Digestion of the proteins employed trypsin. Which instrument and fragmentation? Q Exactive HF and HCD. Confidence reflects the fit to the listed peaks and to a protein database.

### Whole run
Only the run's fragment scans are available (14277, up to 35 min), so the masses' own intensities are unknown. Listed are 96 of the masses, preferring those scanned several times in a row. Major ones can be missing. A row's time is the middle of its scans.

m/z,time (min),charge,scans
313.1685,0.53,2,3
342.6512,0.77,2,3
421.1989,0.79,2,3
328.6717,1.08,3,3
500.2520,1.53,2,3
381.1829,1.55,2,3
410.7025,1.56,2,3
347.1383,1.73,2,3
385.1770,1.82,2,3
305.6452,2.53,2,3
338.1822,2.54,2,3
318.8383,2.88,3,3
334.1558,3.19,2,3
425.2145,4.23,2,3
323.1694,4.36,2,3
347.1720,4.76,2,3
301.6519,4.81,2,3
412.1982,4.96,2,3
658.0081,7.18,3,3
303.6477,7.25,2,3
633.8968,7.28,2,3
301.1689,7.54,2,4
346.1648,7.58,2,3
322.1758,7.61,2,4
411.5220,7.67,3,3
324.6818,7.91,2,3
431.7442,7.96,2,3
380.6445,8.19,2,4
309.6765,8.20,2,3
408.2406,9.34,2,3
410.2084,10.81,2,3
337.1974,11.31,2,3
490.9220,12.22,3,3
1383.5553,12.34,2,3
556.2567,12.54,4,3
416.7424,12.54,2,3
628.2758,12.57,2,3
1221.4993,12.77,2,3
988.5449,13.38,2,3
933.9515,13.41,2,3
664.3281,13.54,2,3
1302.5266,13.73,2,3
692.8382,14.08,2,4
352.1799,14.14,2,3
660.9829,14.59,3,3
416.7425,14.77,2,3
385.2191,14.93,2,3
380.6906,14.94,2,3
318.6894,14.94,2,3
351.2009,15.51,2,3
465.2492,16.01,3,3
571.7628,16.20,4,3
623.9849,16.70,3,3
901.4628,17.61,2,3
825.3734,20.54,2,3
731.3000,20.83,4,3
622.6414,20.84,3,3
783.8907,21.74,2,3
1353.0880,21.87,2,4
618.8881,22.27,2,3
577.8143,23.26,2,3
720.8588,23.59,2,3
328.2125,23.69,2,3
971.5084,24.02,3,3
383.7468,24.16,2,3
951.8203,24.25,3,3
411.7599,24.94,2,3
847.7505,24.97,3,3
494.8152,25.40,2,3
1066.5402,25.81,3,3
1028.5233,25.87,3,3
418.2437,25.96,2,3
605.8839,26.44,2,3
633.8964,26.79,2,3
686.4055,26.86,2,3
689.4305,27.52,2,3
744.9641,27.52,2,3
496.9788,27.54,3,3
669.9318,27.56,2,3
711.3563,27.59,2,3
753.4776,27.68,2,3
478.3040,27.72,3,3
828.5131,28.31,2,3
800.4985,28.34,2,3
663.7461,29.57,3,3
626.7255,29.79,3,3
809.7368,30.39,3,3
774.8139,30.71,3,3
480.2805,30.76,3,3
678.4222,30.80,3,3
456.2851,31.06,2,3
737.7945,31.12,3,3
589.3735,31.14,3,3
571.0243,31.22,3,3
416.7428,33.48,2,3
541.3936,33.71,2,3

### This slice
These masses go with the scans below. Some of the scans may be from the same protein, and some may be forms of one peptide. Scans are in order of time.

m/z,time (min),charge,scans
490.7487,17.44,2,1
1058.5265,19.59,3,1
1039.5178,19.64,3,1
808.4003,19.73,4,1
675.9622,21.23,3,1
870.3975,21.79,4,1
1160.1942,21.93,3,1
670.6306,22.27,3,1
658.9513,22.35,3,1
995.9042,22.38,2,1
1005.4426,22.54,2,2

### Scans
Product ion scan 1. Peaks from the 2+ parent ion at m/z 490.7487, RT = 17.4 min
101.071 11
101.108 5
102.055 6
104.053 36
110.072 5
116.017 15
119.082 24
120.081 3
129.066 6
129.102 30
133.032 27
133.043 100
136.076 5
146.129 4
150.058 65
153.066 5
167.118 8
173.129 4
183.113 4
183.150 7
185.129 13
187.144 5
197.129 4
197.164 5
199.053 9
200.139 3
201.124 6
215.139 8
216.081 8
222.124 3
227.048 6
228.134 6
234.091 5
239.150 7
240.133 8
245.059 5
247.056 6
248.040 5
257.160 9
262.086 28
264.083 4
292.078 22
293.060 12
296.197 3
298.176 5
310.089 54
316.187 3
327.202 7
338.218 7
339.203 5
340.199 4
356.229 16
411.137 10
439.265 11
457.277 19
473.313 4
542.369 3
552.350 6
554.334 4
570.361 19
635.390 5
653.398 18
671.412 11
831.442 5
Possible peptides:
#1 KQVTLTC(cam)M, 99%
Matched peaks:
- 133.043: Imm-C(cam)
- 150.058: y1+
- 310.089: y2+
- 104.053: Imm-M
- 262.086: int TC(cam)
- 292.078: y2-H2O+
- 570.361: b5+
- 457.277: b4+
- 653.398: b6-H2O+
- 356.229: b3+
- 671.412: b6+
- 439.265: b4-H2O+
- 101.071: Imm-Q
- 411.137: y3+
- 257.160: b2+
- 240.133: b2-NH3+
- 215.139: int TL
- 338.218: b3-H2O+
- 239.150: b2-H2O+
- 327.202: b6-H2O++
- 228.134: int QV
- 552.350: b5-H2O+
- 201.124: int VT
- 187.144: int TL-CO
- 339.203: b3-NH3+
- 234.091: int TC(cam)-CO
- 831.442: b7+
- 298.176: int TLT-H2O
- 101.108: a1+
- 197.129: int TL-H2O
- 183.113: int VT-H2O
- 173.129: int VT-CO
- 200.139: int QV-CO
- 316.187: int TLT
- 542.369: a5+

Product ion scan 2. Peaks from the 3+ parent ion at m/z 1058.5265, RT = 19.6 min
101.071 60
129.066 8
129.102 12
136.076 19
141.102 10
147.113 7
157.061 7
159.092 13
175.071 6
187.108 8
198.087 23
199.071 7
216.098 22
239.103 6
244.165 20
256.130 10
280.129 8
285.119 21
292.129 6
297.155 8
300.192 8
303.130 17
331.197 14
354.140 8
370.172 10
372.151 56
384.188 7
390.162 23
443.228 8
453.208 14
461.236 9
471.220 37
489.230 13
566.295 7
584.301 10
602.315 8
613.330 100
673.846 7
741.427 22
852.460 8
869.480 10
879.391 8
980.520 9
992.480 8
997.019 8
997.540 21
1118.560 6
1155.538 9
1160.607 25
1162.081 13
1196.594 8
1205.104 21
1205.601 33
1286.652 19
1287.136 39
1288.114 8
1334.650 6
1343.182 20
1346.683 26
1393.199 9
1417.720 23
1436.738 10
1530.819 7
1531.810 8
Possible peptides:
#1 SSQSVLYSSNQK(cam)NYLAWYQQKPGQSPK, 70%
Matched peaks:
- 613.330: y6+
- 101.071: Imm-Q
- 372.151: b4-H2O+
- 471.220: b5-H2O+
- 1205.601: y20++ 13C
- 1346.683: y11+
- 1160.607: y10+
- 198.087: int SQ-H2O
- 390.162: b4+
- 1417.720: y12+
- 741.427: y7+
- 216.098: int SQ
- 1205.104: y20++
- 997.540: y9+
- 285.119: b3-H2O+
- 1343.182: y22++
- 244.165: y2+
- 136.076: Imm-Y
- 303.130: b3+
- 331.197: y3+
- 159.092: Imm-W
- 489.230: b5+
- 129.102: y1-H2O+
- 370.172: int PGQS
- 869.480: y8+
- 584.301: b6-H2O+
- 980.520: y9-NH3+
- 461.236: a5+
- 852.460: y8-NH3+
- 1531.810: y13+ 13C
- 1196.594: y20-NH3++
- 300.192: int SVL
- 997.019: y16++
- 602.315: b6+
- 187.108: int SV
- 157.061: b2-H2O+
- 673.846: y11++
- 147.113: y1+
- 1530.819: y13+
- 175.071: b2+
- 292.129: int YQ
- 1334.650: y22-NH3++

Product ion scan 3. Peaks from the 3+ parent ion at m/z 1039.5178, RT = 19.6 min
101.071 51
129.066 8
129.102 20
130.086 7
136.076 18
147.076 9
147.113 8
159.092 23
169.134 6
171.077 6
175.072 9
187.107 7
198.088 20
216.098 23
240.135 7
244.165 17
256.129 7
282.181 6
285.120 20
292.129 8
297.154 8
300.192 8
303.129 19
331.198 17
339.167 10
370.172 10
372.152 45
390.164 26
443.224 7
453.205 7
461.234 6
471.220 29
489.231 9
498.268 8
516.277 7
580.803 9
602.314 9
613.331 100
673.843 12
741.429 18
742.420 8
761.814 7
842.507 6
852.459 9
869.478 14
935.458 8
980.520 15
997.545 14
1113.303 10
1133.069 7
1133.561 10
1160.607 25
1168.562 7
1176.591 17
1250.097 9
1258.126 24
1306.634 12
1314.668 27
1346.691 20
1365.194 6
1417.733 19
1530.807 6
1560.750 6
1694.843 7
Possible peptides:
#1 SSQSVLYSSNQKNYLAWYQQKPGQSPK, 99%
Matched peaks:
- 613.331: y6+
- 101.071: Imm-Q
- 372.152: b4-H2O+
- 471.220: b5-H2O+
- 1314.668: y22++
- 390.164: b4+
- 1160.607: y10+
- 1258.126: y21++
- 216.098: int SQ
- 159.092: Imm-W
- 129.102: y1-H2O+
- 285.120: b3-H2O+
- 1346.691: y11+
- 198.088: int SQ-H2O
- 1417.733: y12+
- 303.129: b3+
- 741.429: y7+
- 136.076: Imm-Y
- 331.198: y3+
- 244.165: y2+
- 1176.591: y20++
- 980.520: y9-NH3+
- 997.545: y9+
- 869.478: y8+
- 673.843: y11++
- 370.172: int PGQS
- 580.803: y10++
- 147.076: a2+
- 489.231: b5+
- 602.314: b6+
- 175.072: b2+
- 852.459: y8-NH3+
- 300.192: int SVL
- 147.113: y1+
- 292.129: int YQ
- 498.268: y5-H2O+
- 187.107: int SV
- 516.277: y5+
- 1133.069: y19++
- 130.086: y1-NH3+
- 1530.807: y13+
- 461.234: a5+
- 282.181: int SVL-H2O

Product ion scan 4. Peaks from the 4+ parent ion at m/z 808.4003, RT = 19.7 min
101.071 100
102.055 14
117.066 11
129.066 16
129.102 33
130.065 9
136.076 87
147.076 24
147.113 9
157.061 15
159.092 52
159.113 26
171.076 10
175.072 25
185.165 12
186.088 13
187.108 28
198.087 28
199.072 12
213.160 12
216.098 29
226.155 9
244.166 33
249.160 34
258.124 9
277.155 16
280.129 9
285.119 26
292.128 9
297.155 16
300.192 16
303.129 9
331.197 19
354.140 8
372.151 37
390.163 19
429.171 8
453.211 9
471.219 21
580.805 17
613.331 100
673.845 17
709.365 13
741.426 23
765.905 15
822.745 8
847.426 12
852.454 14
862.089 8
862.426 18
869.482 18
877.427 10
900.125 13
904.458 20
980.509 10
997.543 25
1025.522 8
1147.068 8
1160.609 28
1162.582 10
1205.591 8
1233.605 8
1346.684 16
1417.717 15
Relative to scan 3, the neutral mass is about 114.04 Da heavier. The peaks in common include that scan's y7+, y8+, y9+, y10+, y10++, y11+, y11++ and y12+. Moved by the same mass, divided by the ion's charge: scan 3's y20++ to 1233.605.
Possible peptides:
#1 SSQSVLYSSNQK(glut)NYLAWYQQKPGQSPK, 90%
Matched peaks:
- 101.071: Imm-Q
- 613.331: y6+
- 136.076: Imm-Y
- 159.092: Imm-W
- 372.151: b4-H2O+
- 249.160: int LY-CO
- 244.166: y2+
- 129.102: y1-H2O+
- 216.098: int SQ
- 187.108: int SV
- 1160.609: y10+
- 198.087: int SQ-H2O
- 159.113: int SV-CO
- 285.119: b3-H2O+
- 175.072: b2+
- 997.543: y9+
- 147.076: a2+
- 741.426: y7+
- 471.219: b5-H2O+
- 904.458: y15++
- 390.163: b4+
- 331.197: y3+
- 869.482: y8+
- 673.845: y11++
- 580.805: y10++
- 277.155: int LY
- 300.192: int SVL
- 1346.684: y11+
- 157.061: b2-H2O+
- 1417.717: y12+
- 765.905: y13++
- 852.454: y8-NH3+
- 709.365: y12++
- 186.088: int GQ
- 185.165: int VL-CO
- 213.160: int VL
- 980.509: y9-NH3+
- 292.128: int YQ
- 258.124: int AW
- 226.155: y2-H2O+
- 147.113: y1+
- 303.129: b3+
- 822.745: y20+++
- 1233.605: y20++
- 1025.522: y16++

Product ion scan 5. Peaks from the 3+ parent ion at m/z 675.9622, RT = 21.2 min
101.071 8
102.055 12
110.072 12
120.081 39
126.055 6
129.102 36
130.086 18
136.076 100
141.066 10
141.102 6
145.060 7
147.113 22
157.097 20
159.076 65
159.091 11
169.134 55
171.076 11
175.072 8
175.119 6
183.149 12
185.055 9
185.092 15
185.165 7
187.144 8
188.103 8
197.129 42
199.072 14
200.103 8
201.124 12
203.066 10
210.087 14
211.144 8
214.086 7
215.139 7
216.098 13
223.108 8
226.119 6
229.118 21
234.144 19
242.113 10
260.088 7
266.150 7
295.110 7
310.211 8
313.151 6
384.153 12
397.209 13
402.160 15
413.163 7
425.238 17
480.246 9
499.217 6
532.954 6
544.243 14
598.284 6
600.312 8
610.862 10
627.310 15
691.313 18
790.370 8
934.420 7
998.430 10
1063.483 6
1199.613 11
Possible peptides:
#1 NTE(cam)PVLDSDGSYFM(ox)YSK, 85%
Matched peaks:
- 136.076: Imm-Y
- 120.081: Imm-F
- 129.102: y1-H2O+
- 147.113: y1+
- 234.144: y2+
- 130.086: y1-NH3+
- 691.313: y5+
- 425.238: int PVLD
- 627.310: y5-CH4SO+
- 402.160: b3+
- 544.243: y4+
- 199.072: b2-NH3+
- 216.098: b2+
- 397.209: y3+
- 384.153: b3-H2O+
- 998.430: y8+
- 480.246: y4-CH4SO+
- 188.103: a2+
- 310.211: int PVL
- 260.088: int SDG
- 598.284: b5+
- 499.217: b4+

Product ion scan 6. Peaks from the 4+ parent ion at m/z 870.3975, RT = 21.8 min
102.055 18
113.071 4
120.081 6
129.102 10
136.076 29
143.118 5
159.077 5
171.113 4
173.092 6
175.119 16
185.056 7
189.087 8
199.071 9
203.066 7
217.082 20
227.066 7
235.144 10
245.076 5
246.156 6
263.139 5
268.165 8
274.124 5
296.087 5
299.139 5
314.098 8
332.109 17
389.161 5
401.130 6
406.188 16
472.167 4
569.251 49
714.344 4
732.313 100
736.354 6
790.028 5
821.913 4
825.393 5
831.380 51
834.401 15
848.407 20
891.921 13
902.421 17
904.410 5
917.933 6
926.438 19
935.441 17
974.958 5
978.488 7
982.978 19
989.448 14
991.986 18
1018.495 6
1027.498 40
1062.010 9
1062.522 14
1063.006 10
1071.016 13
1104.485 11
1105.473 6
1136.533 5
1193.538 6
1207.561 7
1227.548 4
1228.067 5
Possible peptides:
#1 ATMTVDKSSSTAYMELARLTSEDSAVYYC(cam)AR selected as M+1, 90%
Matched peaks:
- 732.313: y5+
- 831.380: y6+
- 569.251: y4+
- 136.076: Imm-Y
- 217.082: int SE
- 102.055: Imm-E
- 902.421: y7+
- 332.109: int SED
- 175.119: y1+
- 406.188: y3+
- 834.401: b8+
- 989.448: y8+
- 1071.016: b20-NH3++
- 1104.485: y9+
- 235.144: int VY-CO
- 199.071: int SE-H2O
- 314.098: int SED-H2O
- 189.087: int ST
- 227.066: int ED-H2O
- 203.066: int DS
- 185.056: int DS-H2O
- 246.156: y2+
- 173.092: b2+
- 389.161: y3-NH3+
- 159.077: int SA
- 143.118: int AV-CO
- 263.139: int VY
- 904.410: b9-NH3+
- 245.076: int ED
- 171.113: int AV

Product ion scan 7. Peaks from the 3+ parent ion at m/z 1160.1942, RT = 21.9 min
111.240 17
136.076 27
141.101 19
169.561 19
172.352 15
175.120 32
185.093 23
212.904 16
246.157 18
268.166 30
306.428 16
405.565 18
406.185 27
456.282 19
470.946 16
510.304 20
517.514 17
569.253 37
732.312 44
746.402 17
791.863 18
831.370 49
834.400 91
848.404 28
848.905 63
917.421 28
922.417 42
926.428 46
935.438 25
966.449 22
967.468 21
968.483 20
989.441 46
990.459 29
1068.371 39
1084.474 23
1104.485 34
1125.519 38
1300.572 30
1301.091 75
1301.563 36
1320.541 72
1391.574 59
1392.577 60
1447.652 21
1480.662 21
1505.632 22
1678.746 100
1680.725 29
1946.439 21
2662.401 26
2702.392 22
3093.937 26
Possible peptides:
#1 ATMTVDKSSSTAYMELARLTSEDSAVYYC(cam)AR selected as M+1, 90%
Matched peaks:
- 834.400: b8+
- 1320.541: y11+
- 831.370: y6+
- 989.441: y8+
- 732.312: y5+
- 569.253: y4+
- 1104.485: y9+
- 175.120: y1+
- 990.459: b10-H2O+
- 406.185: y3+
- 136.076: Imm-Y
- 246.157: y2+

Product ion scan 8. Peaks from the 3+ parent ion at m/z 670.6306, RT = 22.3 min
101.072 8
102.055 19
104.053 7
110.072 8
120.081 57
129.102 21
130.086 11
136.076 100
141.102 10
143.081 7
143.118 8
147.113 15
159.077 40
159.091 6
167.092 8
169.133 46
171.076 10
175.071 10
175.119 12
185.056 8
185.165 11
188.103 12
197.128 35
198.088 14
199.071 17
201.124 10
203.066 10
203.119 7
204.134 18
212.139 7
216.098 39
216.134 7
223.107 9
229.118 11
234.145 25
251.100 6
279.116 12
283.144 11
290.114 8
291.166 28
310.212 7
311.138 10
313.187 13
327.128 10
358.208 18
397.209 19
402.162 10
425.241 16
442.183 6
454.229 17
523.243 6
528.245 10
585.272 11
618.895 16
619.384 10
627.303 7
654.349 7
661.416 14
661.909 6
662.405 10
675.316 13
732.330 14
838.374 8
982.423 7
Possible peptides:
#1 NTEPVLDSD(cam)GSYFMYSK, 25%
#2 NTEPVLD(cam)SDGSYFMYSK, 25%
#3 NTE(cam)PVLDSDGSYFMYSK, 10%
Matched peaks (top candidate):
- 136.076: Imm-Y
- 120.081: Imm-F
- 216.098: b2+
- 234.145: y2+
- 129.102: y1-H2O+
- 102.055: Imm-E
- 397.209: y3+
- 199.071: b2-NH3+
- 425.241: int PVLD
- 147.113: y1+
- 198.088: b2-H2O+
- 675.316: y5+
- 188.103: a2+
- 130.086: y1-NH3+
- 327.128: b3-H2O+
- 528.245: y4+
- 838.374: y6+
- 310.212: int PVL
- 982.423: y8+
- 216.134: y2-H2O+
- 104.053: Imm-M
- 654.349: b6+

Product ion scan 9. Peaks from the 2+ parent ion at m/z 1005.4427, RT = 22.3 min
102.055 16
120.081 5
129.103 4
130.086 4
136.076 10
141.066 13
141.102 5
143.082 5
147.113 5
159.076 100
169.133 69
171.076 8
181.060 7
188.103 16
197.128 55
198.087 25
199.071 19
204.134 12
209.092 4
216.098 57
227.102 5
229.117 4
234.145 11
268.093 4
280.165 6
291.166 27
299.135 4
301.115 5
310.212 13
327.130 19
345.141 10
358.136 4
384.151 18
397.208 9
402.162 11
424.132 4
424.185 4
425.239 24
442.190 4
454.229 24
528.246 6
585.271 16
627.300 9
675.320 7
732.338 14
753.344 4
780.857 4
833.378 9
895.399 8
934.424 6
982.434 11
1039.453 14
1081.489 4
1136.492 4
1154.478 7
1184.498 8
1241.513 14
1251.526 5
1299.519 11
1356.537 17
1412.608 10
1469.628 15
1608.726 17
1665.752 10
Relative to scan 5, this peptide measures about 15.99 Da lighter. Shared peaks include that scan's b2+, y1+, y2+ and y3+. Shifted by that mass: scan 5's y8+ to 982.434 (y7+ here).
Possible peptides:
#1 NTEPVLDSDGSYFM(cam)YSK, 65%
Matched peaks:
- 216.098: b2+
- 198.087: b2-H2O+
- 425.239: int PVLD
- 327.130: b3-H2O+
- 199.071: b2-NH3+
- 1356.537: y11+
- 188.103: a2+
- 102.055: Imm-E
- 585.271: y4+
- 1469.628: y12+
- 1241.513: y10+
- 1039.453: y8+
- 732.338: y5+
- 310.212: int PVL
- 982.434: y7+
- 234.145: y2+
- 136.076: Imm-Y
- 345.141: b3+
- 1665.752: y14+
- 833.378: y14++
- 397.208: y3+
- 627.300: int PVLDSD
- 895.399: y6+
- 1154.478: y9+
- 147.113: y1+
- 120.081: Imm-F
- 130.086: y1-NH3+
- 442.190: b4+
- 129.103: y1-H2O+
- 424.185: b4-H2O+

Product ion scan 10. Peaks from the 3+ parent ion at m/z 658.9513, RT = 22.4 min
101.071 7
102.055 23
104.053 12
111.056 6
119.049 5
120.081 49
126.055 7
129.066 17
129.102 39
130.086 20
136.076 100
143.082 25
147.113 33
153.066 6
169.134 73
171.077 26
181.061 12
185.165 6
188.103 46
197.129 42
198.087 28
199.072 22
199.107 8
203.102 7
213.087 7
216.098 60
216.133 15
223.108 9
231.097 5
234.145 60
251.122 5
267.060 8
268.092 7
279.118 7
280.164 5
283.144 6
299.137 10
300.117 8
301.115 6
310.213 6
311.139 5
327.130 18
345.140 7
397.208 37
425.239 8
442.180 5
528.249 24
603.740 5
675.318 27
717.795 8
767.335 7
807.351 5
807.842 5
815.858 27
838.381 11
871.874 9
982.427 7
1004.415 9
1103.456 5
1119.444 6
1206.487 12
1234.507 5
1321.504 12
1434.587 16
Against scan 5, the neutral mass is about 51.03 Da lighter. Shared peaks include that scan's b2+, y1+, y2+ and y3+.
Possible peptides:
#1 NTEPVLDSDGSYFMYSK, carrying a sodium ion in place of a proton (+21.982 Da) at an undetermined site, 90%
Matched peaks:
- 136.076: Imm-Y
- 169.134: int PV-CO
- 216.098: b2+
- 234.145: y2+
- 120.081: Imm-F
- 188.103: a2+
- 197.129: int PV
- 129.102: y1-H2O+
- 397.208: y3+
- 147.113: y1+
- 198.087: b2-H2O+
- 675.318: y5+
- 815.858: y14++
- 528.249: y4+
- 102.055: Imm-E
- 199.072: b2-NH3+
- 130.086: y1-NH3+
- 327.130: b3-H2O+
- 1434.587: y12+
- 216.133: y2-H2O+
- 1321.504: y11+
- 104.053: Imm-M
- 838.381: y6+
- 717.795: y12++
- 199.107: y3++
- 425.239: int PVLD
- 279.118: int FM
- 203.102: int TE-CO
- 767.335: y13++
- 982.427: y8+
- 213.087: int TE-H2O
- 345.140: b3+
- 310.213: int PVL
- 1119.444: y9+
- 283.144: int YF-CO
- 807.351: y14-NH3++
- 442.180: int YFM
- 231.097: int TE
- 251.122: int FM-CO
- 603.740: y10++
- 311.139: int YF

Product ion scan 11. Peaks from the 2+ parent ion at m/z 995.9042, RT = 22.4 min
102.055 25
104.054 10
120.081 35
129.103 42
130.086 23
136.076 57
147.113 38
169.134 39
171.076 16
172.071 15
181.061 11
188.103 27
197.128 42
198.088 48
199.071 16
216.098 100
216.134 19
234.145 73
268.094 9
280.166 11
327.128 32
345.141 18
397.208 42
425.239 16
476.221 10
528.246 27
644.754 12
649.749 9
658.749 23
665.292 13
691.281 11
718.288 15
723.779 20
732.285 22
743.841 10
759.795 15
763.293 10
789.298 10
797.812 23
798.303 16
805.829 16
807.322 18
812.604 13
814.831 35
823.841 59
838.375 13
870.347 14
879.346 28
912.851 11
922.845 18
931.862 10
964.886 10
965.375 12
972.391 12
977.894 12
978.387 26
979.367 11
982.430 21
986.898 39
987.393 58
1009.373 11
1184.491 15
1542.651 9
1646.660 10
Relative to scan 10, the neutral mass is about 15.96 Da heavier. Recurring here: scan 10's b2+, b3+, y1+, y2+, y3+, y4+, y6+ and y8+. Moved by the same mass, divided by the ion's charge: that scan's y14++ to 823.841.
Possible peptides:
#1 NTEPVLDSDGSYFMYSK, carrying a calcium ion in place of two protons (+37.947 Da) at an undetermined site, 90%
Matched peaks:
- 216.098: b2+
- 234.145: y2+
- 823.841: y14++
- 987.393: prec-NH3++
- 136.076: Imm-Y
- 198.088: b2-H2O+
- 397.208: y3+
- 197.128: int PV
- 129.103: y1-H2O+
- 169.134: int PV-CO
- 986.898: prec-H2O++
- 147.113: y1+
- 814.831: y14-H2O++
- 120.081: Imm-F
- 327.128: b3-H2O+
- 879.346: y15-H2O++
- 188.103: a2+
- 528.246: y4+
- 102.055: Imm-E
- 130.086: y1-NH3+
- 982.430: y8+
- 216.134: y2-H2O+
- 345.141: b3+
- 807.322: b7+
- 199.071: b2-NH3+
- 1184.491: y10+
- 838.375: y6+
- 1009.373: b9+
- 1646.660: y14+
- 789.298: b7-H2O+
- 104.054: Imm-M

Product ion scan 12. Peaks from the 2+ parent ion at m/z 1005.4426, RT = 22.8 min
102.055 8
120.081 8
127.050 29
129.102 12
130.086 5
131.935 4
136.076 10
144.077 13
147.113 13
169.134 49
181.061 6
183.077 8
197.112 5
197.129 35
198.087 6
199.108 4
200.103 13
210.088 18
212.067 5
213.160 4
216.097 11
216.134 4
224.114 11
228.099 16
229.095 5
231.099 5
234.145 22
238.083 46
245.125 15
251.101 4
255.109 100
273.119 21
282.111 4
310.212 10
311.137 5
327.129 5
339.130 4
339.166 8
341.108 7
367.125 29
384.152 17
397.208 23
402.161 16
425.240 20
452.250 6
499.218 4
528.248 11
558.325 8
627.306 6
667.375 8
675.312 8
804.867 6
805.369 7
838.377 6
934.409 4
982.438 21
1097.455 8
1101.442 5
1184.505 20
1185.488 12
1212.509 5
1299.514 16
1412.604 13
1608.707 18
Relative to scan 5, this peptide measures about 15.99 Da lighter. Recurring here: scan 5's b3+, b4+, y1+, y2+ and y3+. Shifted by that mass: that scan's y4+ to 528.248, y5+ to 675.312, y8+ to 982.438.
Possible peptides:
#1 (cam)-NTEPVLDSDGSYFMYSK, 70%
Matched peaks:
- 255.109: b2-H2O+
- 169.134: int PV-CO
- 197.129: int PV
- 397.208: y3+
- 234.145: y2+
- 273.119: b2+
- 982.438: y8+
- 1184.505: y10+
- 425.240: int PVLD
- 1608.707: y14+
- 384.152: b3-H2O+
- 1299.514: y11+
- 402.161: b3+
- 245.125: a2+
- 1412.604: y12+
- 147.113: y1+
- 144.077: a1+
- 129.102: y1-H2O+
- 528.248: y4+
- 136.076: Imm-Y
- 310.212: int PVL
- 675.312: y5+
- 1097.455: y9+
- 120.081: Imm-F
- 102.055: Imm-E
- 805.369: y14++ 13C
- 838.377: y6+
- 804.867: y14++
- 130.086: y1-NH3+
- 231.099: int TE
- 311.137: int YF
- 499.218: b4+
- 213.160: int VL
- 251.101: int SY
- 216.134: y2-H2O+

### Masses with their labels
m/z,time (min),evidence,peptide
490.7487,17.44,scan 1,KQVTLTC(cam)M
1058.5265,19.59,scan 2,SSQSVLYSSNQK(cam)NYLAWYQQKPGQSPK (uncertain)
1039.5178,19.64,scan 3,SSQSVLYSSNQKNYLAWYQQKPGQSPK
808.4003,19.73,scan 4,SSQSVLYSSNQK(glut)NYLAWYQQKPGQSPK
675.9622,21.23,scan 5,NTE(cam)PVLDSDGSYFM(ox)YSK
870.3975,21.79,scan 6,ATMTVDKSSSTAYMELARLTSEDSAVYYC(cam)AR selected as M+1
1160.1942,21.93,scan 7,ATMTVDKSSSTAYMELARLTSEDSAVYYC(cam)AR selected as M+1
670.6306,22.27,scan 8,NTEPVLDSD(cam)GSYFMYSK (only a guess)
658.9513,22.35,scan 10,"NTEPVLDSDGSYFMYSK, carrying a sodium ion in place of a proton (+21.982 Da) at an undetermined site"
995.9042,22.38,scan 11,NTEPVLDSDGSYFMYSK with a calcium ion in place of two protons (+37.947 Da); the site is not settled
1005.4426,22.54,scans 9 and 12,(cam)-NTEPVLDSDGSYFMYSK (uncertain)